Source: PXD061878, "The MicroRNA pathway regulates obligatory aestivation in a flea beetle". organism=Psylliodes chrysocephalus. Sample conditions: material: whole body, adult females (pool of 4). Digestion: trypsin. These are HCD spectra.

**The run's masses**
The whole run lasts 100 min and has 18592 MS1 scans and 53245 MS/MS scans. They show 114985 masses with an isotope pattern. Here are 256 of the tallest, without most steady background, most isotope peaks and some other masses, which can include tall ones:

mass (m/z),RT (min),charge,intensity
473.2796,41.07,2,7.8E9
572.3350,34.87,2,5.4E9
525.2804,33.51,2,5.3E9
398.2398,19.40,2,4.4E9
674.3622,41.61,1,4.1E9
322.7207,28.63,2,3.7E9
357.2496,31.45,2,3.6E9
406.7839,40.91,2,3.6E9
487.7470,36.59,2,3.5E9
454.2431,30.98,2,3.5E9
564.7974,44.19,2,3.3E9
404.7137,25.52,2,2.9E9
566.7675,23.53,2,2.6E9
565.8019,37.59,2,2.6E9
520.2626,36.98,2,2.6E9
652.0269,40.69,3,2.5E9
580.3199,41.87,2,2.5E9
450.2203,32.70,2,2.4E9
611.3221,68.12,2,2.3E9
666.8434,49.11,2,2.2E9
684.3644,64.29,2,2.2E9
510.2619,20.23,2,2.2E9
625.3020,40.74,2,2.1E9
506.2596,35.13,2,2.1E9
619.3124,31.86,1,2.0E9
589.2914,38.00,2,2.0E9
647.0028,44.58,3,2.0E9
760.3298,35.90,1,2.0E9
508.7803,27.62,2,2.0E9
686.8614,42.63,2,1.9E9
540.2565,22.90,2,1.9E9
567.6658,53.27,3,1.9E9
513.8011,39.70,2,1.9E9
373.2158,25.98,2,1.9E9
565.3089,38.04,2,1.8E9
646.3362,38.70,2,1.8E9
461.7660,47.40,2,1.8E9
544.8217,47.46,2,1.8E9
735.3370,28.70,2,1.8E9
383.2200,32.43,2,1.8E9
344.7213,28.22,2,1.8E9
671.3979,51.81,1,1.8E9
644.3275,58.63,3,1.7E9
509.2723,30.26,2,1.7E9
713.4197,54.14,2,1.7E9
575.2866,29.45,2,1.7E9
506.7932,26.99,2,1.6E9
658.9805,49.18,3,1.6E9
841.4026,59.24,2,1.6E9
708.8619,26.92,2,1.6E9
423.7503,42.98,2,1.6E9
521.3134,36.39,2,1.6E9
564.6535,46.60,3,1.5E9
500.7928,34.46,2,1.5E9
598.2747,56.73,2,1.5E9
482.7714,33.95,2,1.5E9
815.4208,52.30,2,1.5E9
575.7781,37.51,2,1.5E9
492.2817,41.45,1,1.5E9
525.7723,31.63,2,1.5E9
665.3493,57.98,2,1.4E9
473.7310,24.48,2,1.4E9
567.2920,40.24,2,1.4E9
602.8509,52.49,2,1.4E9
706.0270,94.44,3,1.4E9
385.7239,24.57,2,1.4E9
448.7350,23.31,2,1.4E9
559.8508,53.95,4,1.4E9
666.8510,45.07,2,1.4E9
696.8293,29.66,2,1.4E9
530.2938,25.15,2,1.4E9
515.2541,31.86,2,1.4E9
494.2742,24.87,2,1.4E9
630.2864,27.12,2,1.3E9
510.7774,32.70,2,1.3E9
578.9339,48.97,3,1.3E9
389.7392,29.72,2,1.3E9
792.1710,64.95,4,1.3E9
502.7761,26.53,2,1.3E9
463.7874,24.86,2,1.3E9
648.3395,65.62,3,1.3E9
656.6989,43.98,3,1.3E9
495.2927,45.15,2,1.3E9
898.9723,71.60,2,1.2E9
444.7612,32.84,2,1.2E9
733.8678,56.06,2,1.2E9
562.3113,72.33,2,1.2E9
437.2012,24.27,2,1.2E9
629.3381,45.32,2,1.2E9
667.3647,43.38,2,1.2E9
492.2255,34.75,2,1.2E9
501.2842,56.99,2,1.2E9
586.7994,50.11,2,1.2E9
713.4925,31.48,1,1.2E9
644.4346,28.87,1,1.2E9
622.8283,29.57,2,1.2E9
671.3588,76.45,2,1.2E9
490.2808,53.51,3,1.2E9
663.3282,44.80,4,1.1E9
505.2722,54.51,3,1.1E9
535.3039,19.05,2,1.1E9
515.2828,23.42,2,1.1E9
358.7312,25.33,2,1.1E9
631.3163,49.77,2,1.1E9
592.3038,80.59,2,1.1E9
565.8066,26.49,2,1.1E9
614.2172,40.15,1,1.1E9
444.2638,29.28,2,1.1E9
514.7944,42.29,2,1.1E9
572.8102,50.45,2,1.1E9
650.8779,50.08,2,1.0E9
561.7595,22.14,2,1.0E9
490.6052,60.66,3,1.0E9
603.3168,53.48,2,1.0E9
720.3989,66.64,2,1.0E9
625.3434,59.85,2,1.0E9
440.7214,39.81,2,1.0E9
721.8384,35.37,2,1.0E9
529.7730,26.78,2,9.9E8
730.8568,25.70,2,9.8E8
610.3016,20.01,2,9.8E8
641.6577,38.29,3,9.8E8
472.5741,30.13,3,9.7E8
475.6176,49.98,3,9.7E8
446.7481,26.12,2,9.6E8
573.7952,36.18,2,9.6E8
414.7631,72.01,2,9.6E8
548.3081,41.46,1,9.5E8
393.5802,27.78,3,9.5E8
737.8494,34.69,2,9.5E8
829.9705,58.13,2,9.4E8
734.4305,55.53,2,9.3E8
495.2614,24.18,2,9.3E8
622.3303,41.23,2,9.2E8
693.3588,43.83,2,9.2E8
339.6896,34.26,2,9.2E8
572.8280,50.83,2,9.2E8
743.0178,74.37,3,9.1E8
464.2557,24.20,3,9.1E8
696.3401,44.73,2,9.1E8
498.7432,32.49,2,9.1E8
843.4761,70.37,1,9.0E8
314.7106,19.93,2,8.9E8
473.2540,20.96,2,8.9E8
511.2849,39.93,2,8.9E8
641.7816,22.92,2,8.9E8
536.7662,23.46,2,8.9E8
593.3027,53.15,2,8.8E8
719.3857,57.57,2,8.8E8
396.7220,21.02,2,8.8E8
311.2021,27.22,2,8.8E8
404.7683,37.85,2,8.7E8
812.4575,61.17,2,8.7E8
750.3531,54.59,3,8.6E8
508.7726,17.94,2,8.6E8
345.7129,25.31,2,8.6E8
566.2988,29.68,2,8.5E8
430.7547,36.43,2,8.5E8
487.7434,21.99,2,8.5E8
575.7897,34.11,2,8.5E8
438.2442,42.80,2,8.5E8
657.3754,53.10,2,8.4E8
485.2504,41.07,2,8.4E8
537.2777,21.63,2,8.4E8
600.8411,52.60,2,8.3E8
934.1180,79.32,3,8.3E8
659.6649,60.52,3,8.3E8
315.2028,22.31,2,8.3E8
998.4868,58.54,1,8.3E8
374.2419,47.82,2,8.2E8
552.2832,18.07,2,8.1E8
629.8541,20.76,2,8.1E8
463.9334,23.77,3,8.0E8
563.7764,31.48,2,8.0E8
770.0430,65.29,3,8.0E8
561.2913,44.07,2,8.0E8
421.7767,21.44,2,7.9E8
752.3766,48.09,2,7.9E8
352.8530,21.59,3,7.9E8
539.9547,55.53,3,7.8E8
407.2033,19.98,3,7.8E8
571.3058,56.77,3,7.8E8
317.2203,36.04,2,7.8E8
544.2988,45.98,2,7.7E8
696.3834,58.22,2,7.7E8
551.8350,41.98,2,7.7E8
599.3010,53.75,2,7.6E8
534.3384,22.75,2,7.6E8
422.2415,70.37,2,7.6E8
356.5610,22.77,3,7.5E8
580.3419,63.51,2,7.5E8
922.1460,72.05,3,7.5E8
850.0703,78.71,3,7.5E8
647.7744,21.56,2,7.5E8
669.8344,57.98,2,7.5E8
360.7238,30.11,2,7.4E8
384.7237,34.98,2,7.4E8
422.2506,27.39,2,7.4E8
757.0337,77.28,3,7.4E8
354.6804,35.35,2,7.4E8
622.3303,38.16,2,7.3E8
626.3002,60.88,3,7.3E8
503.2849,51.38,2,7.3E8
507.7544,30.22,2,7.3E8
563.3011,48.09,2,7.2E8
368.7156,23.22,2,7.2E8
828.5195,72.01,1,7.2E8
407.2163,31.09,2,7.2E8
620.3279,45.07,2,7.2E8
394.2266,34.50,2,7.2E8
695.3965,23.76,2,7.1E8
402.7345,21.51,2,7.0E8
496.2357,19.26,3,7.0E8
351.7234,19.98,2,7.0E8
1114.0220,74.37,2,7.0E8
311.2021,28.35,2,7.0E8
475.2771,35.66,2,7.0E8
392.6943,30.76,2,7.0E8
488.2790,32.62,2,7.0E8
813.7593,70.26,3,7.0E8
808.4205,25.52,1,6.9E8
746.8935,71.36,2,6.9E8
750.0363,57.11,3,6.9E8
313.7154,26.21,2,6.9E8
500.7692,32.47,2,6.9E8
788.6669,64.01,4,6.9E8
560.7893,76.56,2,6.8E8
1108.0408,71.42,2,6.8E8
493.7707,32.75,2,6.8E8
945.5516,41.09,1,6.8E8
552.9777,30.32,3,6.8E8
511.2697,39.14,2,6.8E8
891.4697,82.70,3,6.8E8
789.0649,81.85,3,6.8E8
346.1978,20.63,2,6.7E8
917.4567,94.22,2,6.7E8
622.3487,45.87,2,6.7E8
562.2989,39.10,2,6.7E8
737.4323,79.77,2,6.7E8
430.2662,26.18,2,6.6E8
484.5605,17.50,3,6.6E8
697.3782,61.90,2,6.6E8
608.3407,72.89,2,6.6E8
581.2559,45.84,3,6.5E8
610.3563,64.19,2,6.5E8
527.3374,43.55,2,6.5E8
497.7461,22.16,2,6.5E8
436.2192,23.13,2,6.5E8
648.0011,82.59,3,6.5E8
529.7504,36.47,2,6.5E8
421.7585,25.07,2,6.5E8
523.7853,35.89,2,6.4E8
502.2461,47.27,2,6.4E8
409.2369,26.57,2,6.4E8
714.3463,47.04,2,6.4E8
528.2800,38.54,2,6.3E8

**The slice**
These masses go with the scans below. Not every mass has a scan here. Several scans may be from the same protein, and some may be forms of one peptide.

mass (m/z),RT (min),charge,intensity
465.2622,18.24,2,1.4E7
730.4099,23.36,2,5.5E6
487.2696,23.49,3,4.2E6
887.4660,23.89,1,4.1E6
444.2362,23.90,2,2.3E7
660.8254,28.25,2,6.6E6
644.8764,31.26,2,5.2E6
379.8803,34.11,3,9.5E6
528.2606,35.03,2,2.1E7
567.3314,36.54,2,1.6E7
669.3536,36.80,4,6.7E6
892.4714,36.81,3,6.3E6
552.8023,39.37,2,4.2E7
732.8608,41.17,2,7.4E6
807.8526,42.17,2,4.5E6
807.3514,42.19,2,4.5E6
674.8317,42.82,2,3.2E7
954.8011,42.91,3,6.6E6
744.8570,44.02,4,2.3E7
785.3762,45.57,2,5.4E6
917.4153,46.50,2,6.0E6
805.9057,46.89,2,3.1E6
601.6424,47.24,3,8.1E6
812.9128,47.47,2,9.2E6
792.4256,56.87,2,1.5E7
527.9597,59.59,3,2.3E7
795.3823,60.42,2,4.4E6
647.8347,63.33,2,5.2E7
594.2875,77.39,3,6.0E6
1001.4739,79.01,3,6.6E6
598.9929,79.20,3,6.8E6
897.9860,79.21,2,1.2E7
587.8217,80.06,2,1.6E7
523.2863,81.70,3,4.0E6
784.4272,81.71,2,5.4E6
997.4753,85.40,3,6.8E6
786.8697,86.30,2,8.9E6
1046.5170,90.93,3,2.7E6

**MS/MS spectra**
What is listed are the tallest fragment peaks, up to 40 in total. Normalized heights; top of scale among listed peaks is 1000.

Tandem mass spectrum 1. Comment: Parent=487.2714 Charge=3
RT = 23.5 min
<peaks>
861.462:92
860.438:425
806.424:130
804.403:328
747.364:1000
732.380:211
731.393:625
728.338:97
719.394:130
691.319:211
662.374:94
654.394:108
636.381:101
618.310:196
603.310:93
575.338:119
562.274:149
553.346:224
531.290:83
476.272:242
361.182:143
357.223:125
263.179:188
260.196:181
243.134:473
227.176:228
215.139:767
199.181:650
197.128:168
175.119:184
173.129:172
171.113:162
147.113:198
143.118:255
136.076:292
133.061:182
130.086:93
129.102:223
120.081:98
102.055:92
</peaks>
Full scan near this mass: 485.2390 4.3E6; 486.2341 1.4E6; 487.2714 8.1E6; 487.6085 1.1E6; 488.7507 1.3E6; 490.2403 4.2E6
Rank 1: SLRPVTSGSVSELK, probability 0.90
From: Phosphoribosylformylglycinamidine synthase (PSYICH_LOCUS4758, A0A9P0CKA6)
Fragment assignments: y4+ 476.272, b5+ 553.346, y1-H2O+ 129.102, y1+ 147.113, y2+ 260.196, a2+ 173.129, y7+ 719.394, y8+ 806.424, b3+ 357.223, y5+ 575.338, b6+ 654.394, b6-H2O+ 636.381, y6+ 662.374, y1-NH3+ 130.086, Imm-E 102.055

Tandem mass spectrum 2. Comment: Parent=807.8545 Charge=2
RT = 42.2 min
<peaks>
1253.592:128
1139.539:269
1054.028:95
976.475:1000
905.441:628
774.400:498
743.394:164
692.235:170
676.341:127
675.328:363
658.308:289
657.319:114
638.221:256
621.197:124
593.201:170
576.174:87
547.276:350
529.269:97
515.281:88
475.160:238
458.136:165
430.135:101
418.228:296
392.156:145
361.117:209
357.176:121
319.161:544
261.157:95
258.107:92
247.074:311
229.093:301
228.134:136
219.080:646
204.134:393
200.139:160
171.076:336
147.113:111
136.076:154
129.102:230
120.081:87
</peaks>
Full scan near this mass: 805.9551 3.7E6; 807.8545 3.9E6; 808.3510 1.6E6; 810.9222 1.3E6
Rank 1: DMNNYAMVQEVDGK via the M+1 peak, probability 0.99
From: Scavenger receptor class B member 1 (PSYICH_LOCUS8314, A0A9P0CXF2)
Fragment assignments: y9+ 976.475, a2+ 219.080, y8+ 905.441, y3+ 319.161, y7+ 774.400, y2+ 204.134, y6+ 675.328, y5+ 547.276, b2+ 247.074, int NN 229.093, y4+ 418.228, y6-NH3+ 658.308, y10+ 1139.539, b5+ 638.221, b4+ 475.160, y1-H2O+ 129.102, b3+ 361.117, b6-NH3+ 692.235, b4-NH3+ 458.136, int VQ-CO 200.139, Imm-Y 136.076, int NNY 392.156, int VQ 228.134, y11+ 1253.592, b5-NH3+ 621.197, int VQE 357.176, y6-H2O+ 657.319, y1+ 147.113, int QE 258.107

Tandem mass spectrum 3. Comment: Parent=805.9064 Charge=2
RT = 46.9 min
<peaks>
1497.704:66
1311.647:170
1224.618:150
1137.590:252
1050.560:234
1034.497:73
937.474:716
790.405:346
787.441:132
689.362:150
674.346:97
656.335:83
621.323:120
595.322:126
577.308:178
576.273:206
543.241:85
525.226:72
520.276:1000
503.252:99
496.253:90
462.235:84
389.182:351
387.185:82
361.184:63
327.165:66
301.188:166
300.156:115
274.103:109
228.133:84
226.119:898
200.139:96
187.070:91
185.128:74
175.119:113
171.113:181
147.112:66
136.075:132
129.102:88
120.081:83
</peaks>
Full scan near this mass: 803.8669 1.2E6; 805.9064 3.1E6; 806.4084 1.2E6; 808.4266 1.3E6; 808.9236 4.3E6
Rank 1: IGESSSIFTINTGER, probability 0.99
From: Scavenger receptor class B member 1 (PSYICH_LOCUS8314, A0A9P0CXF2)
Fragment assignments: y8+ 937.474, y7+ 790.405, y10+ 1137.590, y9+ 1050.560, y5+ 576.273, b2+ 171.113, y12+ 1311.647, y6+ 689.362, y11+ 1224.618, b3+ 300.156, y1+ 175.119, int GES 274.103, b7+ 674.346, int IN-CO 200.139, int GE 187.070, b6-H2O+ 543.241, int IN 228.133, y4+ 462.235, Imm-F 120.081, y12++ 656.335, b4+ 387.185, y14+ 1497.704, y3+ 361.184

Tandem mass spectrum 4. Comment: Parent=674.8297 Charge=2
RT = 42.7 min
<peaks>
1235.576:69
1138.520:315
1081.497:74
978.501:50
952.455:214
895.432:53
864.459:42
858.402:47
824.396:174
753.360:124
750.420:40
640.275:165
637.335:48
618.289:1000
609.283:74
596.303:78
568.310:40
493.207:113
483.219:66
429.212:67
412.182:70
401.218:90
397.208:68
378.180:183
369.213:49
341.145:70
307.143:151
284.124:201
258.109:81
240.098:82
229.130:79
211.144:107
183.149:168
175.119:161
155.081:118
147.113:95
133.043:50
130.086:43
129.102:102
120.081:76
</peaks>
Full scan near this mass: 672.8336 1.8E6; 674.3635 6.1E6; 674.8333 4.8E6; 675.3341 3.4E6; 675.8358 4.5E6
Rank 1: LPGEGAALFDAC[Carbamidomethyl]K, probability 0.99
From: Phosphoribosylformylglycinamidine synthase (PSYICH_LOCUS4758, A0A9P0CKA6)
Fragment assignments: y12++ 618.289, y11+ 1138.520, y9+ 952.455, int PGE 284.124, y3+ 378.180, y7+ 824.396, a2+ 183.149, y5+ 640.275, y2+ 307.143, y6+ 753.360, int PG 155.081, y4+ 493.207, b2+ 211.144, y1-H2O+ 129.102, y1+ 147.113, int EGA-H2O 240.098, int EGA 258.109, b7+ 596.303, Imm-F 120.081, y10+ 1081.497, y12-H2O++ 609.283, int PGEG 341.145, int PGEGA 412.182, y12+ 1235.576, b4+ 397.208, int PGEGAA 483.219, y8+ 895.432, Imm-C(cam) 133.043, a4+ 369.213, y1-NH3+ 130.086, a7+ 568.310

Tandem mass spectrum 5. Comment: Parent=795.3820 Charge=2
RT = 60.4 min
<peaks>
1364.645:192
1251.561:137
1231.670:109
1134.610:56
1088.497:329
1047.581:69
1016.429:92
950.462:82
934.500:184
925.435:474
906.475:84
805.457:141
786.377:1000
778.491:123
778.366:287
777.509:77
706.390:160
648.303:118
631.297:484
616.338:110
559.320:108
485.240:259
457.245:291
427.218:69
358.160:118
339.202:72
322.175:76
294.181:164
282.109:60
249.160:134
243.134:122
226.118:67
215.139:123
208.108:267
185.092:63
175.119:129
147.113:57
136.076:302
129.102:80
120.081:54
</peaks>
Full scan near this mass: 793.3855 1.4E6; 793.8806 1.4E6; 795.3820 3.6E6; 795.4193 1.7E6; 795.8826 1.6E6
Rank 1: QPLYYFFPQAC[Carbamidomethyl]R, probability 0.99
From: Scavenger receptor class B member 1 (PSYICH_LOCUS8314, A0A9P0CXF2)
Fragment assignments: precursor-H2O++ 786.377, y5+ 631.297, y7+ 925.435, y8+ 1088.497, Imm-Y 136.076, y6+ 778.366, b2-H2O+ 208.108, b4-NH3+ 485.240, y10+ 1364.645, y9+ 1251.561, y1+ 175.119, b5-NH3+ 648.303, b3-NH3+ 322.175, b3+ 339.202, b2+ 226.118, Imm-F 120.081
Likely interfering peptide: LEDPSLEVFGNAGLK (2+, m/z 794.92): y1+ 147.113, b2+ 243.134, b3+ 358.160, y6+ 559.320, y7+ 706.390, y8+ 805.457, y9+ 934.500, y10+ 1047.581, y11+ 1134.610, y12+ 1231.670

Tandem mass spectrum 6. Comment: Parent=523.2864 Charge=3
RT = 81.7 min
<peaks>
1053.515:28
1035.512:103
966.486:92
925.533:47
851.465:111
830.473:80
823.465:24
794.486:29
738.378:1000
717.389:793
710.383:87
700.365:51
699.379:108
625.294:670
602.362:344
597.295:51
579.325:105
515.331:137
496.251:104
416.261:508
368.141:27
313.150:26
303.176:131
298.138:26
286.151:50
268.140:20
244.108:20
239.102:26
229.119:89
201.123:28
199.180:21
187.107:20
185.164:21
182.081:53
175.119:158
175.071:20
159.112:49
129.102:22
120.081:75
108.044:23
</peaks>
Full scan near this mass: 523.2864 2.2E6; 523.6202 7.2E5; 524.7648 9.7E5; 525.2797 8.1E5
Rank 1: [Gln->pyro-Glu]-QRIDELIDSVLQR, probability 0.99
From: K Homology domain-containing protein (PSYICH_LOCUS3491, A0A9P0CEI0)
Fragment assignments: b6+ 738.378, y6+ 717.389, b5+ 625.294, y3+ 416.261, y5+ 602.362, y1+ 175.119, y4+ 515.331, y2+ 303.176, b7+ 851.465, y6-H2O+ 699.379, b4+ 496.251, b9-H2O+ 1035.512, b8+ 966.486, int ID 229.119, a6+ 710.383, y7+ 830.473, a5+ 597.295, y6-NH3+ 700.365, y2-NH3+ 286.151, int SV-CO 159.112, b9+ 1053.515, int ID-CO 201.123, b5++ 313.150, a7+ 823.465, int SV 187.107, b2+ 268.140

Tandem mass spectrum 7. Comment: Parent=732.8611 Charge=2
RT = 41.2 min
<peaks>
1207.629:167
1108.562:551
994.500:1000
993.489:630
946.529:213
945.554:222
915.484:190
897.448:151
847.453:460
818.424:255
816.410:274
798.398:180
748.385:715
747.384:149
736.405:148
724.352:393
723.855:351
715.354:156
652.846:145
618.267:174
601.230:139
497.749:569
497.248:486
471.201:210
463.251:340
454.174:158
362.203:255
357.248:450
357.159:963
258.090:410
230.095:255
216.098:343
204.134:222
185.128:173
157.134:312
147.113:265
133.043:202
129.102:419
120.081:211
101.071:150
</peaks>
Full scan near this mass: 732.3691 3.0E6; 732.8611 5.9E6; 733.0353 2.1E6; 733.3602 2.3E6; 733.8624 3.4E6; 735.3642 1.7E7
Rank 1: C[Carbamidomethyl]PVNFVGEVTGTGK, probability 0.99
From: Phosphoribosylformylglycinamidine synthase (PSYICH_LOCUS4758, A0A9P0CKA6)
Fragment assignments: b3+ 357.159, y8+ 748.385, y11+ 1108.562, y9+ 847.453, y1-H2O+ 129.102, b2+ 258.090, precursor-NH3++ 724.352, precursor-H2O++ 723.855, int GTG 216.098, y5+ 463.251, y1+ 147.113, y4+ 362.203, a2+ 230.095, y2+ 204.134, Imm-F 120.081, b4+ 471.201, a1+ 133.043, b5+ 618.267, y12+ 1207.629, b4-NH3+ 454.174, y13++ 652.846

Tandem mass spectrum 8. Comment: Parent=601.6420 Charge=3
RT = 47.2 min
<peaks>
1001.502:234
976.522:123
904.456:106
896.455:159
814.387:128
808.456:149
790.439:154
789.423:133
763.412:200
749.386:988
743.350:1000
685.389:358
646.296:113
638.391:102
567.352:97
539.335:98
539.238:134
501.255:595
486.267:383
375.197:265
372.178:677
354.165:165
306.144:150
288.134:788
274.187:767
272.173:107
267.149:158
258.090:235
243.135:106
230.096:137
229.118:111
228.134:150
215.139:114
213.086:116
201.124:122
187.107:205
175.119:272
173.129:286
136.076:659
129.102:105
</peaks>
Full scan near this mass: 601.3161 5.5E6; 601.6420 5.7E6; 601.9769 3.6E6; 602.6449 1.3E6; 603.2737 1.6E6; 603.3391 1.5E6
Rank 1: APGTLVVSTYAPC[Carbamidomethyl]PDVR, probability 0.90
From: Phosphoribosylformylglycinamidine synthase (PSYICH_LOCUS4758, A0A9P0CKA6)
Fragment assignments: y6+ 743.350, y2+ 274.187, y6++ 372.178, Imm-Y 136.076, y4+ 486.267, y1+ 175.119, b9-H2O+ 808.456, y7+ 814.387, y5+ 646.296, b7+ 638.391, int PGTLVV 567.352

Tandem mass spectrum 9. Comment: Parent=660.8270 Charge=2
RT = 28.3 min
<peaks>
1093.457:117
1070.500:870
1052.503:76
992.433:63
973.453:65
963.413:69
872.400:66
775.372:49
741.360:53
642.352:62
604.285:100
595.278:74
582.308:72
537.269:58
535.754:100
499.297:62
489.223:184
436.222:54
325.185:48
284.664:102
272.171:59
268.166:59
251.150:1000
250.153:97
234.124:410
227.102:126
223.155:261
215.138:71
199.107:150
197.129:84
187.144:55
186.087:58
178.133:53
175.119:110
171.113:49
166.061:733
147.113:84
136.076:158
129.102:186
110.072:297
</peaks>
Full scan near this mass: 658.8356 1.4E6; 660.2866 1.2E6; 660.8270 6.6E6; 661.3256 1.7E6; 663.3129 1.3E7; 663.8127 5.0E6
Rank 1: IHPTMGFTMSAK, probability 0.99
From: Scavenger receptor class B member 1 (PSYICH_LOCUS8314, A0A9P0CXF2)
Fragment assignments: b2+ 251.150, y10+ 1070.500, Imm-H 110.072, a2+ 223.155, y1-H2O+ 129.102, int PT 199.107, y10++ 535.754, y11++ 604.285, y1+ 147.113, y11-H2O++ 595.278, y8+ 872.400, y9+ 973.453, y5+ 537.269, y4+ 436.222, y7+ 741.360, int PT-CO 171.113

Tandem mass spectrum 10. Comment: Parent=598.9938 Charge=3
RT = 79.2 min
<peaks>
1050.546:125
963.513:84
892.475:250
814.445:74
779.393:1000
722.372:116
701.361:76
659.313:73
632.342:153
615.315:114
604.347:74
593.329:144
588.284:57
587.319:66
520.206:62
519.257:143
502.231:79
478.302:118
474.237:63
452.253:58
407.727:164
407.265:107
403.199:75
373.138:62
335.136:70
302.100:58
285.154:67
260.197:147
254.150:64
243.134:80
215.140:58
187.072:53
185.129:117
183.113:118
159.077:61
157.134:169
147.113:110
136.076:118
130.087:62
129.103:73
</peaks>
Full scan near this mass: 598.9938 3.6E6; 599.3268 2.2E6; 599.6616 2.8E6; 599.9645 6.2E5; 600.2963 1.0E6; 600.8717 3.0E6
Rank 1: LAYNGILSALGEDAFLK, probability 0.99
From: Scavenger receptor class B member 1 (PSYICH_LOCUS8314, A0A9P0CXF2)
Fragment assignments: y7+ 779.393, y8+ 892.475, a2+ 157.134, b6+ 632.342, y2+ 260.197, y5+ 593.329, b5+ 519.257, y10+ 1050.546, Imm-Y 136.076, y4+ 478.302, b2+ 185.129, y6+ 722.372, b6-NH3+ 615.315, y1+ 147.113, y3+ 407.265, y9+ 963.513, b5-NH3+ 502.231, a6+ 604.347, b8-H2O+ 814.445, y1-H2O+ 129.103, int YNG 335.136, int NGI 285.154, y1-NH3+ 130.087, int GEDA 373.138, int SA 159.077, int GED 302.100, int GE 187.072

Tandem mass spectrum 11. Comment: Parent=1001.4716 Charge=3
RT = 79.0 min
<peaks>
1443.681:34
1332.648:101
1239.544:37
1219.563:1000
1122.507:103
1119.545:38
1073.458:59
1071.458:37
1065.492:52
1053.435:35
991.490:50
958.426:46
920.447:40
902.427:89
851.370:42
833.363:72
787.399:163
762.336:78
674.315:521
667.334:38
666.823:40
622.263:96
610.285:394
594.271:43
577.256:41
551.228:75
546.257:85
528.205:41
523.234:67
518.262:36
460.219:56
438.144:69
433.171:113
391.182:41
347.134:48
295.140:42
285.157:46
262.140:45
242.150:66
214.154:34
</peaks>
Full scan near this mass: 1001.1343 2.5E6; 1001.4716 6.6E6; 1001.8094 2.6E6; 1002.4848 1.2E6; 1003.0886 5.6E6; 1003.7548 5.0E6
Rank 1: GGYC[Carbamidomethyl]IAGTAGYSVGNLQIPGYDLPWEDK via the M+1 peak, probability 0.80; alternatively GGYC[Carbamidomethyl]IAGTAGYSVGN[Deamidated]LQIPGYDLPWEDK, probability 0.10
From: Phosphoribosylformylglycinamidine synthase (PSYICH_LOCUS4758, A0A9P0CKA6)
Fragment assignments, assuming the first: y10+ 1219.563, y5+ 674.315, y10++ 610.285, y6+ 787.399, int PGYD 433.171, y9+ 1122.507, y11+ 1332.648, b6+ 622.263, y7+ 902.427, int PGYDL 546.257, b5+ 551.228, b9-H2O+ 833.363, b4+ 438.144, a5+ 523.234, int LQ 242.150, y8+ 1065.492, int GNL 285.157, y2+ 262.140, a6+ 594.271, b9+ 851.370, int PWED 528.205, y4+ 577.256, y3+ 391.182, y11++ 666.823, b11+ 1071.458, b13-H2O+ 1239.544, int LQ-CO 214.154, y12-NH3+ 1443.681

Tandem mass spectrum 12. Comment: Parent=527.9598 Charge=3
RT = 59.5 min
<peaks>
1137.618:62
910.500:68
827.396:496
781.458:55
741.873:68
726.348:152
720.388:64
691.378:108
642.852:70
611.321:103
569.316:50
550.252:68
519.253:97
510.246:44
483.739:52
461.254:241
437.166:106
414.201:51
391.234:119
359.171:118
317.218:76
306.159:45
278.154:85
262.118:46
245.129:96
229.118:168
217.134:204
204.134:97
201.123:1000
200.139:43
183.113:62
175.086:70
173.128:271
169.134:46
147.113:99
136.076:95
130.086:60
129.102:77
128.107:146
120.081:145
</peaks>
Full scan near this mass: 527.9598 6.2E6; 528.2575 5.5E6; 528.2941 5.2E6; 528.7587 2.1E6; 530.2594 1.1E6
Rank 1: VTPFNLELDHVLGK, probability 0.99
From: Phosphoribosylformylglycinamidine synthase (PSYICH_LOCUS4758, A0A9P0CKA6)
Fragment assignments: b2+ 201.123, a2+ 173.128, y12+++ 461.254, int PF-CO 217.134, int LD 229.118, Imm-F 120.081, y7++ 391.234, int PFN 359.171, y12++ 691.378, y1+ 147.113, y2+ 204.134, int PF 245.129, y1-H2O+ 129.102, y3+ 317.218, y11++ 642.852, y8+ 910.500, b2-H2O+ 183.113, y10+ 1137.618, y1-NH3+ 130.086, y7+ 781.458, y10++ 569.316, int FN 262.118

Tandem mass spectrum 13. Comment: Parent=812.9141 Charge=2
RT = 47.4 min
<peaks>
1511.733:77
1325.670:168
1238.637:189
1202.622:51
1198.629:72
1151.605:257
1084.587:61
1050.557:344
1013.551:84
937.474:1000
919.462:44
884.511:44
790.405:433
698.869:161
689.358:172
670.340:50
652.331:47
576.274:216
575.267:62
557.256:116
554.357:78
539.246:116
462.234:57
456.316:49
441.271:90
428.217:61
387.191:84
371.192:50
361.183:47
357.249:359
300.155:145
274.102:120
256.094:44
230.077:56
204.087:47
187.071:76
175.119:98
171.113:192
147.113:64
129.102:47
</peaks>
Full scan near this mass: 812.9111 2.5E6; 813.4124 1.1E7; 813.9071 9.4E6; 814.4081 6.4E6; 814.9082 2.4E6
Rank 1: none found

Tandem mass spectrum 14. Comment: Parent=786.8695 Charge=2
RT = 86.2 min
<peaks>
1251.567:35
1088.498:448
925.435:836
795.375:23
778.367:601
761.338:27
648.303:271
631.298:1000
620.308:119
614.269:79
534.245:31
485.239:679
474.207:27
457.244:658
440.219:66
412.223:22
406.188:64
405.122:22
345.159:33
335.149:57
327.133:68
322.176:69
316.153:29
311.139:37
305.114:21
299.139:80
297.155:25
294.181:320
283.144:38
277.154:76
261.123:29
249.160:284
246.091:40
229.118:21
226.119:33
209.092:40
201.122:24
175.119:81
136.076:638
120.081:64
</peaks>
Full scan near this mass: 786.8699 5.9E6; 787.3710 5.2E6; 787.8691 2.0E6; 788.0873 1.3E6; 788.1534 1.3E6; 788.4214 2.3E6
Relative to scan 5, this peptide measures about 17.02 Da lighter. The peaks in common include scan 5's y1+, y5+, y6+, y7+, y8+ and y9+. Moved by the same mass: scan 5's b2+ to 209.092, b3+ to 322.176.
Rank 1: [Gln->pyro-Glu]-QPLYYFFPQAC[Carbamidomethyl]R, probability 0.99
From: Scavenger receptor class B member 1 (PSYICH_LOCUS8314, A0A9P0CXF2)
Fragment assignments: y5+ 631.298, y7+ 925.435, b4+ 485.239, a4+ 457.244, Imm-Y 136.076, y6+ 778.367, y8+ 1088.498, a3+ 294.181, int LY-CO 249.160, b5+ 648.303, a5+ 620.308, y1+ 175.119, int YY-CO 299.139, y5-NH3+ 614.269, int LY 277.154, b3+ 322.176, int YY 327.133, int LYY 440.219, y3+ 406.188, Imm-F 120.081, y2+ 335.149, b2+ 209.092, int YF-CO 283.144, int YF 311.139, y9+ 1251.567, int PQ 226.119, y4+ 534.245, y6-NH3+ 761.338, int PQA 297.155, b6+ 795.375

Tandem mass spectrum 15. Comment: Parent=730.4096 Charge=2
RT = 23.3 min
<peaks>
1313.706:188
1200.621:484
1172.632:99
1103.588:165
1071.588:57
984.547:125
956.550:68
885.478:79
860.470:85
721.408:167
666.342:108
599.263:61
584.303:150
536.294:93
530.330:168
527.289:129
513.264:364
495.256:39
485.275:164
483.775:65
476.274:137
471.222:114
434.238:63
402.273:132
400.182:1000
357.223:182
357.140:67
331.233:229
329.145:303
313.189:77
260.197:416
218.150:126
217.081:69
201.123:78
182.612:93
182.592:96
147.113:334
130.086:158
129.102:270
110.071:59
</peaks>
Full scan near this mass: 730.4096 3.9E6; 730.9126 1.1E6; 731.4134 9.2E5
Same neutral mass as scan 1, at another charge and at about the same time. The peaks in common include that scan's b3+, y1+, y2+ and y4+.
Rank 1: SLRPVTSGSVSELK, probability 0.99
From: Phosphoribosylformylglycinamidine synthase (PSYICH_LOCUS4758, A0A9P0CKA6)
Fragment assignments: b12+ 1200.621, y2+ 260.197, y1+ 147.113, y1-H2O+ 129.102, b13+ 1313.706, b3+ 357.223, precursor-H2O++ 721.408, y11+ 1103.588, y1-NH3+ 130.086, y4+ 476.274, b11-H2O++ 527.289, b10+ 984.547, a12+ 1172.632, b11++ 536.294, b9+ 885.478, b2+ 201.123, int SE 217.081, a10+ 956.550, b10-H2O++ 483.775, b9-H2O++ 434.238, b11+ 1071.588, y10-NH3++ 495.256

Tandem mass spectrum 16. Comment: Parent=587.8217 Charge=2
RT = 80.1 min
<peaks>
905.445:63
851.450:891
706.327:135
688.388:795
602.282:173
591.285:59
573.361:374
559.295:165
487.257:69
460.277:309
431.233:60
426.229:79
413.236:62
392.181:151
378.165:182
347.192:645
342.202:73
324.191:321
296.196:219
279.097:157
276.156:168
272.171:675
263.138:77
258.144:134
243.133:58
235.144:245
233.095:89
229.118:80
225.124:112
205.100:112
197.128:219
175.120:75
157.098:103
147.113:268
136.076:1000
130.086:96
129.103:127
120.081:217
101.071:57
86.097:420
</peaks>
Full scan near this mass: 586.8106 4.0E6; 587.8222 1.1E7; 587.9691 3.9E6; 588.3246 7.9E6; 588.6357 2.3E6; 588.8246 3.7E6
Rank 1: [Gln->pyro-Glu]-QLVYDLIAEK, probability 0.99
From: K Homology domain-containing protein (PSYICH_LOCUS3491, A0A9P0CEI0)
Fragment assignments: Imm-Y 136.076, y7+ 851.450, y6+ 688.388, y3+ 347.192, Imm-L/I 86.097, y5+ 573.361, b3+ 324.191, y4+ 460.277, y1+ 147.113, int VY-CO 235.144, a2+ 197.128, a3+ 296.196, int VYD 378.165, b5+ 602.282, y2+ 276.156, int YD 279.097, int YDL 392.181, y2-H2O+ 258.144, y1-H2O+ 129.103, b2+ 225.124, y1-NH3+ 130.086, int DL 229.118, y7++ 426.229, int VY 263.138, int DLI 342.202, b4+ 487.257, Imm-Q 101.071

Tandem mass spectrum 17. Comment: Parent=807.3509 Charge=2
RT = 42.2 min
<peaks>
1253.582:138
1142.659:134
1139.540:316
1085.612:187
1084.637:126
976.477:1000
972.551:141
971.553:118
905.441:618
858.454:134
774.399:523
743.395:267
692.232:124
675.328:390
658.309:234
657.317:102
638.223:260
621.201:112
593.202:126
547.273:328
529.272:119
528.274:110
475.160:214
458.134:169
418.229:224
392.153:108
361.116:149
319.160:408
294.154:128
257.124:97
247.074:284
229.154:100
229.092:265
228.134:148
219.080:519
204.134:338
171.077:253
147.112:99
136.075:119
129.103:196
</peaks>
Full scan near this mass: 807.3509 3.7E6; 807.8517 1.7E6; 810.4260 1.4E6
Rank 1: DMNNYAMVQEVDGK, probability 0.99
From: Scavenger receptor class B member 1 (PSYICH_LOCUS8314, A0A9P0CXF2)
Fragment assignments: y9+ 976.477, y8+ 905.441, y7+ 774.399, a2+ 219.080, y3+ 319.160, y6+ 675.328, y2+ 204.134, y5+ 547.273, y10+ 1139.540, b2+ 247.074, int NN 229.092, b5+ 638.223, y6-NH3+ 658.309, y4+ 418.229, b4+ 475.160, y1-H2O+ 129.103, b4-NH3+ 458.134, b3+ 361.116, int VQ 228.134, y11+ 1253.582, b6-NH3+ 692.232, Imm-Y 136.075, b5-NH3+ 621.201, int NNY 392.153, y6-H2O+ 657.317, y1+ 147.112

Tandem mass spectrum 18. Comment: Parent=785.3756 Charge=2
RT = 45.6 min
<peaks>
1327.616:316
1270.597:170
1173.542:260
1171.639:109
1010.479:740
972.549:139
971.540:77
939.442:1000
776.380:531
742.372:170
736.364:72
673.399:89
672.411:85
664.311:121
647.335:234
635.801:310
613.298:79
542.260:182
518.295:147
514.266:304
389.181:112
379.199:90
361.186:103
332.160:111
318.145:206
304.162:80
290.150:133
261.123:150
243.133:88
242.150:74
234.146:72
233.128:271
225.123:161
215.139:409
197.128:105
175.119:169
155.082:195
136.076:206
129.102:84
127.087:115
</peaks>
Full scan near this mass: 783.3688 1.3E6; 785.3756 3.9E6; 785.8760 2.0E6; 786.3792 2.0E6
Rank 1: ELGPYAYEETLER, probability 0.99
From: Scavenger receptor class B member 1 (PSYICH_LOCUS8314, A0A9P0CXF2)
Fragment assignments: y7+ 939.442, y8+ 1010.479, y6+ 776.380, a2+ 215.139, y11+ 1327.616, y10++ 635.801, int PY-CO 233.128, y9+ 1173.542, y5+ 647.335, int GPY 318.145, Imm-Y 136.076, int GP 155.082, b5-H2O+ 542.260, y10+ 1270.597, y1+ 175.119, b2-H2O+ 225.123, int PY 261.123, y4+ 518.295, y11++ 664.311, int GP-CO 127.087, int GPYA 389.181, int PYA 332.160, b4-H2O+ 379.199, b2+ 243.133, y2+ 304.162, b6-H2O+ 613.298

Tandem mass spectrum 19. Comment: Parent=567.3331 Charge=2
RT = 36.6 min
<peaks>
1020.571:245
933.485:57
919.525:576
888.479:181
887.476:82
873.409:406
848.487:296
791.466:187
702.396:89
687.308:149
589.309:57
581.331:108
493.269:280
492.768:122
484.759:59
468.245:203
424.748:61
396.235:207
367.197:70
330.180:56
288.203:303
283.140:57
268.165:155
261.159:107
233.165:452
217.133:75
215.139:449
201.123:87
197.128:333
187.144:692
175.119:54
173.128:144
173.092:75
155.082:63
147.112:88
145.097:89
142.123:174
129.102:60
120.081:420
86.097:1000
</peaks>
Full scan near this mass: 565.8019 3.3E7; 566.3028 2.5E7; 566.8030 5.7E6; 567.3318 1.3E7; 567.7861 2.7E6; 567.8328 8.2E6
Rank 1: ITAGPLITGYK, probability 0.99
From: Scavenger receptor class B member 1 (PSYICH_LOCUS8314, A0A9P0CXF2)
Fragment assignments: Imm-L/I 86.097, a2+ 187.144, y9+ 919.525, b2+ 215.139, b2-H2O+ 197.128, y8+ 848.487, y10+ 1020.571, y7++ 396.235, y4+ 468.245, y7+ 791.466, b3-H2O+ 268.165, y5+ 581.331, int TA-CO 145.097, y1+ 147.112, int TA 173.092, y3+ 367.197, int GP 155.082, y8++ 424.748, y1-H2O+ 129.102

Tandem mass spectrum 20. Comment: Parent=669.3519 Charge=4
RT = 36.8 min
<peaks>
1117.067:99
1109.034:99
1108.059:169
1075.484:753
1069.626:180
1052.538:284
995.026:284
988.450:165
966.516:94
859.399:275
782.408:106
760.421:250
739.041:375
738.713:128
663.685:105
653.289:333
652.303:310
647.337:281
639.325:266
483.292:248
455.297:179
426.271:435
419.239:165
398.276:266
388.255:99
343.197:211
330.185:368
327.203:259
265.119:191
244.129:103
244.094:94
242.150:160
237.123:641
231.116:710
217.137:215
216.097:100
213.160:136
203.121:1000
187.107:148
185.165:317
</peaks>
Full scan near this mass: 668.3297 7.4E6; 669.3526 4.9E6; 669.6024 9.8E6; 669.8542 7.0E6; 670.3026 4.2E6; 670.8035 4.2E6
Rank 1: MVVIQDGPNQEHEKPLVISGDLQK, probability 0.90
From: K Homology domain-containing protein (PSYICH_LOCUS3491, A0A9P0CEI0)
Fragment assignments: a2+ 203.121, b2+ 231.116, b3+ 330.185, y18++ 995.026, y19++ 1052.538, y6+ 647.337, y7+ 760.421, y10+ 1069.626, y20-NH3++ 1108.059, y21+++ 782.408, y18+++ 663.685, y3+ 388.255, y17++ 966.516
Likely interfering peptide: TYSEGYGYPFR (2+, m/z 670.30): b2+ 265.119, y3+ 419.239, y5+ 639.325, y8+ 988.450, y9+ 1075.484

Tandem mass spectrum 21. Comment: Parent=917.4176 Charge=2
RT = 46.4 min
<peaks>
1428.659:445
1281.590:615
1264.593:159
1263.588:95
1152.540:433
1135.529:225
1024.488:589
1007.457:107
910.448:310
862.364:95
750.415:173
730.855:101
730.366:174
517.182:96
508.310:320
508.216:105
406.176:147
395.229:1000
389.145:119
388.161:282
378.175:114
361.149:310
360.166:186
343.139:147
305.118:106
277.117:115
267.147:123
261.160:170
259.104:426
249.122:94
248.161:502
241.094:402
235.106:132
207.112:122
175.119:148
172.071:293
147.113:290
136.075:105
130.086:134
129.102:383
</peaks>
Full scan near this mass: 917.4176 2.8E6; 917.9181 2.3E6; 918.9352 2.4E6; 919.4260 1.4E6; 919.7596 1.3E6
Rank 1: GNSFFEQNC[Carbamidomethyl]NQIFTK, probability 0.99
From: Scavenger receptor class B member 1 (PSYICH_LOCUS8314, A0A9P0CXF2)
Fragment assignments: y3+ 395.229, y10+ 1281.590, y8+ 1024.488, y2+ 248.161, y11+ 1428.659, y9+ 1152.540, b3+ 259.104, b3-H2O+ 241.094, y1-H2O+ 129.102, y4+ 508.310, y7+ 910.448, b2+ 172.071, y1+ 147.113, b4-H2O+ 388.161, y9-NH3+ 1135.529, y6+ 750.415, int IF 261.160, b4+ 406.176, y1-NH3+ 130.086, int SF 235.106, int SF-CO 207.112, b4-NH3+ 389.145, int FE 277.117, a4+ 378.175, y8-NH3+ 1007.457, int QNC[Carbamidomethyl]N 517.182, y10-H2O+ 1263.588, int FT 249.122

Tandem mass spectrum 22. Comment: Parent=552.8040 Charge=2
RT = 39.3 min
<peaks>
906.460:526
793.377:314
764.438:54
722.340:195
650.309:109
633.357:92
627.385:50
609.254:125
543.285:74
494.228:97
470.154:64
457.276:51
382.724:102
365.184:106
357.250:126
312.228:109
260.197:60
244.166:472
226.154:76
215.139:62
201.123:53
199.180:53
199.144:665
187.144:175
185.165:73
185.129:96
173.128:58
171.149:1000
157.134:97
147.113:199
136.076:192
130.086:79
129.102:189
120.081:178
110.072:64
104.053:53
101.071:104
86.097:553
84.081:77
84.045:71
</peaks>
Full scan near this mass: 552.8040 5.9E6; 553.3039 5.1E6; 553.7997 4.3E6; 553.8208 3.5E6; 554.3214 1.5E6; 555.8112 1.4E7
Rank 1: VVLALDESMK, probability 0.99
From: Phosphoribosylformylglycinamidine synthase (PSYICH_LOCUS4758, A0A9P0CKA6)
Fragment assignments: a2+ 171.149, b2+ 199.144, Imm-L/I 86.097, y8+ 906.460, y7+ 793.377, y1+ 147.113, y6+ 722.340, y1-H2O+ 129.102, y5+ 609.254, b3+ 312.228, y3+ 365.184, int LA-CO 157.134, y4+ 494.228, int LA 185.129, y1-NH3+ 130.086, Imm-K-NH3 84.081, Imm-E-H2O 84.045, Imm-M 104.053

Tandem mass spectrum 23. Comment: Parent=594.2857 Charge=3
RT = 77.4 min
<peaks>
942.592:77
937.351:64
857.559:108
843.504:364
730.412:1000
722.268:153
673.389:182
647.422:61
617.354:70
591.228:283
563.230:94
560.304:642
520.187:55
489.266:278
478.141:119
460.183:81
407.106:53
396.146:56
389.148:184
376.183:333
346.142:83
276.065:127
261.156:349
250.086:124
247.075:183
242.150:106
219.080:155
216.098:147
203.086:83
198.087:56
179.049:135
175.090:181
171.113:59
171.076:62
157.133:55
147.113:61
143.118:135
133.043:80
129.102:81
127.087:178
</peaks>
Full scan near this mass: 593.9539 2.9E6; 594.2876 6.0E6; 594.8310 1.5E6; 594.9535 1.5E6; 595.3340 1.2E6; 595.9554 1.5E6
Rank 1: AMC[Carbamidomethyl]DLMSQLGIAIDGGK via the M+1 peak, probability 0.99
From: Phosphoribosylformylglycinamidine synthase (PSYICH_LOCUS4758, A0A9P0CKA6)
Fragment assignments: y8+ 730.412, y6+ 560.304, y3+ 261.156, y4+ 376.183, b5+ 591.228, y5+ 489.266, int C[Carbamidomethyl]DL 389.148, y7+ 673.389, a2+ 175.090, int MS 219.080, b6+ 722.268, int SQ 216.098, int LG-CO 143.118, int C[Carbamidomethyl]D 276.065, b4+ 478.141, int QL 242.150, a5+ 563.230, b2+ 203.086, y1-H2O+ 129.102, Imm-C(cam) 133.043, b8+ 937.351, y1+ 147.113, int LG 171.113, int SQ-H2O 198.087, int MC[Carbamidomethyl]DL 520.187, int MC[Carbamidomethyl]D 407.106

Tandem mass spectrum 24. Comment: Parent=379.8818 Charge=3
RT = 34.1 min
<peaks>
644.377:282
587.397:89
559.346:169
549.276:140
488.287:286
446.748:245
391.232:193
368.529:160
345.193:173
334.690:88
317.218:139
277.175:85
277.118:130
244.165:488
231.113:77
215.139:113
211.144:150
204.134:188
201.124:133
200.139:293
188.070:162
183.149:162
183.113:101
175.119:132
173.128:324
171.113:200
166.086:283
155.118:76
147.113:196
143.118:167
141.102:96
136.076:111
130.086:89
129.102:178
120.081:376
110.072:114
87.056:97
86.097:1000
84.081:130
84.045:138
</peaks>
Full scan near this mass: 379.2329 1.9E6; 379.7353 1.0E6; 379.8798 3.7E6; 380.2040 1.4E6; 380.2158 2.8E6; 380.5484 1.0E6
Relative to scan 12, this peptide measures about 444.23 Da lighter. Recurring here: that scan's y1+, y2+, y3+ and y7++.
Rank 1: NLELDHVLGK, probability 0.99
From: Phosphoribosylformylglycinamidine synthase (PSYICH_LOCUS4758, A0A9P0CKA6)
Fragment assignments: Imm-L/I 86.097, a2+ 200.139, y8-H2O++ 446.748, y1+ 147.113, y7++ 391.232, y2+ 204.134, y1-H2O+ 129.102, y3+ 317.218, Imm-E-H2O 84.045, Imm-K-NH3 84.081, Imm-H 110.072, a1+ 87.056, y1-NH3+ 130.086, y6++ 334.690, y5++ 277.175

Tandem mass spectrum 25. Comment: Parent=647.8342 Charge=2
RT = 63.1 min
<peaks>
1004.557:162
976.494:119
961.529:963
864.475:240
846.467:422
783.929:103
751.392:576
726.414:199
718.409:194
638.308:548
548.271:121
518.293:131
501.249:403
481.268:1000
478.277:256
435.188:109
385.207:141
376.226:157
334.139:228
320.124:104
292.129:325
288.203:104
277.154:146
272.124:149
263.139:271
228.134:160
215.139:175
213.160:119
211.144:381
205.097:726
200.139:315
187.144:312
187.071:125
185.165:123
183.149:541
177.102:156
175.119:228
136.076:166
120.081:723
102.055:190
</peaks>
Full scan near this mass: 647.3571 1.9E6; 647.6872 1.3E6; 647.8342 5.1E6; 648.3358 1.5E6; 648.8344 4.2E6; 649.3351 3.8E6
Rank 1: FGEPLLC[Carbamidomethyl]GFVR, probability 0.99
From: Phosphoribosylformylglycinamidine synthase (PSYICH_LOCUS4758, A0A9P0CKA6)
Fragment assignments: y8++ 481.268, y8+ 961.529, b2+ 205.097, Imm-F 120.081, y6+ 751.392, y5+ 638.308, int PL-CO 183.149, int PL 211.144, y4+ 478.277, y7+ 864.475, b3+ 334.139, y1+ 175.119, Imm-E 102.055, a2+ 177.102, int GE 187.071

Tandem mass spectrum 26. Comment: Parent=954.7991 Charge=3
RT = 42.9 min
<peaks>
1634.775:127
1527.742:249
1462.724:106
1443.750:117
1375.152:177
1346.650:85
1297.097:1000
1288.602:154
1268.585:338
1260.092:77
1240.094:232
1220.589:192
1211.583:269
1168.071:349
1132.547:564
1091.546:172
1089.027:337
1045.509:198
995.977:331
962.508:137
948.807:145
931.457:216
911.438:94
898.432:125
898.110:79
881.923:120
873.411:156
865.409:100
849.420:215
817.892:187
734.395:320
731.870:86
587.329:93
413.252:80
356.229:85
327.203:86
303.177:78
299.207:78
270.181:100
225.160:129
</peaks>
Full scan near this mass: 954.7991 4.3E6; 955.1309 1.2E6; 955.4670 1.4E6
Rank 1: IGVGGGSASSVEVQGDNKEELDFNAVQR, probability 0.99
From: Phosphoribosylformylglycinamidine synthase (PSYICH_LOCUS4758, A0A9P0CKA6)
Fragment assignments: y25++ 1297.097, y20++ 1132.547, y21++ 1168.071, y24++ 1268.585, y19++ 1089.027, y17++ 995.977, y6+ 734.395, y22++ 1211.583, y23++ 1240.094, y16++ 931.457, y7+ 849.420, y18++ 1045.509, y10+ 1220.589, y14++ 817.892, y27++ 1375.152, y9+ 1091.546, y15-NH3++ 873.411, y25-NH3++ 1288.602, precursor-H2O+++ 948.807, y8+ 962.508, y14+ 1634.775, y15++ 881.923, y12+ 1462.724, b3+ 270.181, y5+ 587.329, y12++ 731.870, b4+ 327.203, y26++ 1346.650, y2+ 303.177, a4+ 299.207, y24-NH3++ 1260.092

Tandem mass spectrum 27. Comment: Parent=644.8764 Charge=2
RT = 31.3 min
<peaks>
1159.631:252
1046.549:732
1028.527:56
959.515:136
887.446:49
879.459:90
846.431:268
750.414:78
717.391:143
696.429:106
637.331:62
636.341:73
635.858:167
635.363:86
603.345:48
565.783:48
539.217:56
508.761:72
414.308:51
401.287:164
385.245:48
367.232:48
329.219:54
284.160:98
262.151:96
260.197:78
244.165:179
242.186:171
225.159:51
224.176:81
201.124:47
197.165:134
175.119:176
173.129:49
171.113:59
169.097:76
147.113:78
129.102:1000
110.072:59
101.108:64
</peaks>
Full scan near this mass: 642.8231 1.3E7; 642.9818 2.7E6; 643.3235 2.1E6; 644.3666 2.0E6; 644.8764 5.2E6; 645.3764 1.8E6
Rank 1: STLYKPIELPK, probability 0.90
From: Phosphoribosylformylglycinamidine synthase (PSYICH_LOCUS4758, A0A9P0CKA6)
Fragment assignments: y1-H2O+ 129.102, y2+ 244.165, y6+ 696.429, b3-H2O+ 284.160, y1+ 147.113, Imm-K 101.108

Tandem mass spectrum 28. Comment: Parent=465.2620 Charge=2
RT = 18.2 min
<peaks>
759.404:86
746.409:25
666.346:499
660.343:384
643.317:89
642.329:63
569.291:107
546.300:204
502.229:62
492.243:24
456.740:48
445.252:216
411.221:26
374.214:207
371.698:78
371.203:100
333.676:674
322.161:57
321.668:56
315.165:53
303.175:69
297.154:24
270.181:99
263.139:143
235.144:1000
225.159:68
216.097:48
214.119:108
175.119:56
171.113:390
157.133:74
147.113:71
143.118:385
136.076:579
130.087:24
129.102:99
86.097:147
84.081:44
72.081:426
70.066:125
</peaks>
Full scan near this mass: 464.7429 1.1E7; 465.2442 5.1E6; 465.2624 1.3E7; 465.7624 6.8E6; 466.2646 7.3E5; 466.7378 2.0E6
Rank 1: GLVNTAAGAR, probability 0.99
From: Phosphoribosylformylglycinamidine synthase (PSYICH_LOCUS4758, A0A9P0CKA6)
Fragment assignments: Imm-V 72.081, b2+ 171.113, a2+ 143.118, y7+ 660.343, y5+ 445.252, y4+ 374.214, y6+ 546.300, Imm-L/I 86.097, int VN 214.119, y8-H2O++ 371.203, b3+ 270.181, y7-NH3+ 643.317, y8+ 759.404, y8-NH3++ 371.698, y3+ 303.175, y7-H2O+ 642.329, y7-NH3++ 322.161, y1+ 175.119, y7-H2O++ 321.668, int VNT 315.165, int NT 216.097, int VNT-H2O 297.154

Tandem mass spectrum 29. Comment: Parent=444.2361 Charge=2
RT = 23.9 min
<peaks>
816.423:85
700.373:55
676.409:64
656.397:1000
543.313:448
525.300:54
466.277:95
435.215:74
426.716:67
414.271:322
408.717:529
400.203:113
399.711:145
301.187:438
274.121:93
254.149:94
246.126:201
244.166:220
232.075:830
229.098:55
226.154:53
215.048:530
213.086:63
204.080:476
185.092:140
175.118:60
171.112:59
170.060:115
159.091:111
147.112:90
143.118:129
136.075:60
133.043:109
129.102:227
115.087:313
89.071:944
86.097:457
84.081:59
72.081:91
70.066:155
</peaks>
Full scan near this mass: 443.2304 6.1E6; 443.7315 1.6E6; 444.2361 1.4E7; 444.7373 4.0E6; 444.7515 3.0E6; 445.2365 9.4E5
Rank 1: AC[Carbamidomethyl]LELGPK, probability 0.99
From: Phosphoribosylformylglycinamidine synthase (PSYICH_LOCUS4758, A0A9P0CKA6)
Fragment assignments: y6+ 656.397, b2+ 232.075, y7++ 408.717, a2+ 204.080, Imm-L/I 86.097, y5+ 543.313, y3+ 301.187, y4+ 414.271, y1-H2O+ 129.102, y2+ 244.166, int C[Carbamidomethyl]L-CO 246.126, Imm-P 70.066, y7-H2O++ 399.711, int LG-CO 143.118, y7-NH3++ 400.203, Imm-C(cam) 133.043, int C[Carbamidomethyl]L 274.121, y1+ 147.112, y7+ 816.423, int LG 171.112, Imm-K-NH3 84.081, y5-H2O+ 525.300, y2-H2O+ 226.154

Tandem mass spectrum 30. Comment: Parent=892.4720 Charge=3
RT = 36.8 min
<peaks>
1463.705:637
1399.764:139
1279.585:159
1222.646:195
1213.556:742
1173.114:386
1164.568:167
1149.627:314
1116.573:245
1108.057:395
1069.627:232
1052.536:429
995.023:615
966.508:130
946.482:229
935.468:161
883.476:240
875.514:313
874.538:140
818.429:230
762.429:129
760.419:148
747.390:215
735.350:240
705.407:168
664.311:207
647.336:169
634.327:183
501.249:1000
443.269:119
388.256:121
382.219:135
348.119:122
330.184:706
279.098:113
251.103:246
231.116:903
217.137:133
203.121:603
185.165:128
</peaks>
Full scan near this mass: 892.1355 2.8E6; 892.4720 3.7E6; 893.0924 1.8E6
Rank 1: MVVIQDGPNQEHEKPLVISGDLQK via the M+1 peak, probability 0.90
From: K Homology domain-containing protein (PSYICH_LOCUS3491, A0A9P0CEI0)
Fragment assignments: b2+ 231.116, b3+ 330.184, y18++ 995.023, a2+ 203.121, y19++ 1052.536, y20-NH3++ 1108.057, y21++ 1173.114, y20++ 1116.573, y10+ 1069.627, y22++ 1222.646, y6+ 647.336, y7+ 760.419, y17++ 966.508, y3+ 388.256, b4+ 443.269

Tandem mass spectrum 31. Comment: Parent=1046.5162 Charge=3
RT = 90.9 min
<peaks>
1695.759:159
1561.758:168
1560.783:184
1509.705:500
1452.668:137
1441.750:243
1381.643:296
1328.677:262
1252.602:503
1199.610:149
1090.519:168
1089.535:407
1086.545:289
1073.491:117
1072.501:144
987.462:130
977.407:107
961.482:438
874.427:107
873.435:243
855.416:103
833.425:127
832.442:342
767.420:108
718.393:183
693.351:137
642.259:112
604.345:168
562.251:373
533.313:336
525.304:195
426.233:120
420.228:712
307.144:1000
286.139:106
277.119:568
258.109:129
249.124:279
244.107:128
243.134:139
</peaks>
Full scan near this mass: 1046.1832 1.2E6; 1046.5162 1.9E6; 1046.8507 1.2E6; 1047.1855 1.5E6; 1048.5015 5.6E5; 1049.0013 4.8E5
Rank 1: FELGDPTINVLELWGAEYQENNALLC[Carbamidomethyl]K via the M+1 peak, probability 0.99
From: Phosphoribosylformylglycinamidine synthase (PSYICH_LOCUS4758, A0A9P0CKA6)
Fragment assignments: y2+ 307.144, y3+ 420.228, b2+ 277.119, y10+ 1252.602, y13+ 1509.705, y8+ 961.482, y9+ 1089.535, b5+ 562.251, y7+ 832.442, y4+ 533.313, y11+ 1381.643, b10+ 1086.545, a2+ 249.124, b12+ 1328.677, b13+ 1441.750, b8+ 873.435, int PTINV 525.304, y6+ 718.393, y5+ 604.345, y9-NH3+ 1072.501, int EL 243.134, y12+ 1452.668, int QE 258.109, int WG 244.107, int PTIN 426.233, int LGD 286.139, b8-H2O+ 855.416

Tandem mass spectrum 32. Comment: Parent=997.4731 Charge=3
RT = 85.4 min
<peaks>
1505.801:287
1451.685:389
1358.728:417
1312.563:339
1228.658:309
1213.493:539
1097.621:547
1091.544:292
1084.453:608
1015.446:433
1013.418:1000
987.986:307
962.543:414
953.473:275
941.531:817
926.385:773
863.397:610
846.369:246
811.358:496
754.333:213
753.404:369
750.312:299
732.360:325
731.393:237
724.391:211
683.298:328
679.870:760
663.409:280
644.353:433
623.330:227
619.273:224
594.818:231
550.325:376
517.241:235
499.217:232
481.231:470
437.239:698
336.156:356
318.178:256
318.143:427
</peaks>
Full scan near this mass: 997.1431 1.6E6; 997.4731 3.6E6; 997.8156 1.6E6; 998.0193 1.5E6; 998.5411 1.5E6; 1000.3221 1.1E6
Rank 1: SFTYPSNFAPPLEILVEASN[Deamidated]GASDYGNK via the M+1 peak, probability 0.90
From: Phosphoribosylformylglycinamidine synthase (PSYICH_LOCUS4758, A0A9P0CKA6)
Fragment assignments: y10+ 1013.418, y9+ 926.385, int PPLE 437.239, y11+ 1084.453, y12+ 1213.493, y8+ 811.358, b9+ 1015.446, b3-H2O+ 318.143, b13+ 1451.685, int PPLEI 550.325, b3+ 336.156, y13+ 1312.563, b6+ 683.298, y19++ 987.986, int PPLEIL 663.409, y3+ 318.178, int PSNFA 517.241, b4+ 499.217, y7+ 754.333

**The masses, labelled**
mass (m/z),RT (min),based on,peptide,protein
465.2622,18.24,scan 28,GLVNTAAGAR,Phosphoribosylformylglycinamidine synthase (A0A9P0CKA6)
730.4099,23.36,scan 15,SLRPVTSGSVSELK,Phosphoribosylformylglycinamidine synthase (A0A9P0CKA6)
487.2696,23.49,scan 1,SLRPVTSGSVSELK,Phosphoribosylformylglycinamidine synthase (A0A9P0CKA6)
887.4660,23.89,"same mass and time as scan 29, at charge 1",AC[Carbamidomethyl]LELGPK,Phosphoribosylformylglycinamidine synthase (A0A9P0CKA6)
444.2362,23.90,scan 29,AC[Carbamidomethyl]LELGPK,Phosphoribosylformylglycinamidine synthase (A0A9P0CKA6)
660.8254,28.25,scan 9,IHPTMGFTMSAK,Scavenger receptor class B member 1 (A0A9P0CXF2)
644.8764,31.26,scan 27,STLYKPIELPK,Phosphoribosylformylglycinamidine synthase (A0A9P0CKA6)
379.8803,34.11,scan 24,NLELDHVLGK,Phosphoribosylformylglycinamidine synthase (A0A9P0CKA6)
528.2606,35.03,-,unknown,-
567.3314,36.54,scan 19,ITAGPLITGYK,Scavenger receptor class B member 1 (A0A9P0CXF2)
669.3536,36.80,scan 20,MVVIQDGPNQEHEKPLVISGDLQK,K Homology domain-containing protein (A0A9P0CEI0)
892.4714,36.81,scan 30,MVVIQDGPNQEHEKPLVISGDLQK via the M+1 peak,K Homology domain-containing protein (A0A9P0CEI0)
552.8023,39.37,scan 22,VVLALDESMK,Phosphoribosylformylglycinamidine synthase (A0A9P0CKA6)
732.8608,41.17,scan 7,C[Carbamidomethyl]PVNFVGEVTGTGK,Phosphoribosylformylglycinamidine synthase (A0A9P0CKA6)
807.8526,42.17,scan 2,DMNNYAMVQEVDGK via the M+1 peak,Scavenger receptor class B member 1 (A0A9P0CXF2)
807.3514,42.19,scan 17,DMNNYAMVQEVDGK,Scavenger receptor class B member 1 (A0A9P0CXF2)
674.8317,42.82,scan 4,LPGEGAALFDAC[Carbamidomethyl]K,Phosphoribosylformylglycinamidine synthase (A0A9P0CKA6)
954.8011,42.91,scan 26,IGVGGGSASSVEVQGDNKEELDFNAVQR,Phosphoribosylformylglycinamidine synthase (A0A9P0CKA6)
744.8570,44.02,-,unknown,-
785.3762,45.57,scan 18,ELGPYAYEETLER,Scavenger receptor class B member 1 (A0A9P0CXF2)
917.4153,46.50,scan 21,GNSFFEQNC[Carbamidomethyl]NQIFTK,Scavenger receptor class B member 1 (A0A9P0CXF2)
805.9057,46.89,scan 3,IGESSSIFTINTGER,Scavenger receptor class B member 1 (A0A9P0CXF2)
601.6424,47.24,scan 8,APGTLVVSTYAPC[Carbamidomethyl]PDVR,Phosphoribosylformylglycinamidine synthase (A0A9P0CKA6)
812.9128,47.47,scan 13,unknown,-
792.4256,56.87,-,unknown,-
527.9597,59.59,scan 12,VTPFNLELDHVLGK,Phosphoribosylformylglycinamidine synthase (A0A9P0CKA6)
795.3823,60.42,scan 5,QPLYYFFPQAC[Carbamidomethyl]R,Scavenger receptor class B member 1 (A0A9P0CXF2)
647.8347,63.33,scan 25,FGEPLLC[Carbamidomethyl]GFVR,Phosphoribosylformylglycinamidine synthase (A0A9P0CKA6)
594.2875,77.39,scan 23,AMC[Carbamidomethyl]DLMSQLGIAIDGGK via the M+1 peak,Phosphoribosylformylglycinamidine synthase (A0A9P0CKA6)
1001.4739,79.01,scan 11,GGYC[Carbamidomethyl]IAGTAGYSVGNLQIPGYDLPWEDK via the M+1 peak (uncertain),Phosphoribosylformylglycinamidine synthase (A0A9P0CKA6)
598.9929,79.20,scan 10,LAYNGILSALGEDAFLK,Scavenger receptor class B member 1 (A0A9P0CXF2)
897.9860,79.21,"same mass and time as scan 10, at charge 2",LAYNGILSALGEDAFLK,Scavenger receptor class B member 1 (A0A9P0CXF2)
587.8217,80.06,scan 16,[Gln->pyro-Glu]-QLVYDLIAEK,K Homology domain-containing protein (A0A9P0CEI0)
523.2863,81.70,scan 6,[Gln->pyro-Glu]-QRIDELIDSVLQR,K Homology domain-containing protein (A0A9P0CEI0)
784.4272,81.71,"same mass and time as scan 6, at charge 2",[Gln->pyro-Glu]-QRIDELIDSVLQR,K Homology domain-containing protein (A0A9P0CEI0)
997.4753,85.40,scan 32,SFTYPSNFAPPLEILVEASN[Deamidated]GASDYGNK via the M+1 peak,Phosphoribosylformylglycinamidine synthase (A0A9P0CKA6)
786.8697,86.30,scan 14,[Gln->pyro-Glu]-QPLYYFFPQAC[Carbamidomethyl]R,Scavenger receptor class B member 1 (A0A9P0CXF2)
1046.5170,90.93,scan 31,FELGDPTINVLELWGAEYQENNALLC[Carbamidomethyl]K via the M+1 peak,Phosphoribosylformylglycinamidine synthase (A0A9P0CKA6)

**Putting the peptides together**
- Scans 1, 4, 7, 8, 11, 12, 15, 22, 23, 24, 25, 26, 27, 28, 29, 31 and 32: 16 peptides of Phosphoribosylformylglycinamidine synthase (PSYICH_LOCUS4758, A0A9P0CKA6). These scans cover residues 10-23, 67-133, 186-213, 228-235, 269-295, 311-348, 360-370, 445-454, 487-516 and 532-548 of its 1044 residues.
- Scans 2, 3, 5, 9, 10, 14, 17, 18, 19 and 21: 8 peptides of Scavenger receptor class B member 1 (PSYICH_LOCUS8314, A0A9P0CXF2). These scans cover residues 17-31, 144-156, 213-240, 266-294, 325-336 and 436-447 of its 555 residues.
- Scans 6, 16, 20 and 30: 3 peptides of K Homology domain-containing protein (PSYICH_LOCUS3491, A0A9P0CEI0). These scans cover residues 249-272, 278-287 and 388-400 of its 789 residues.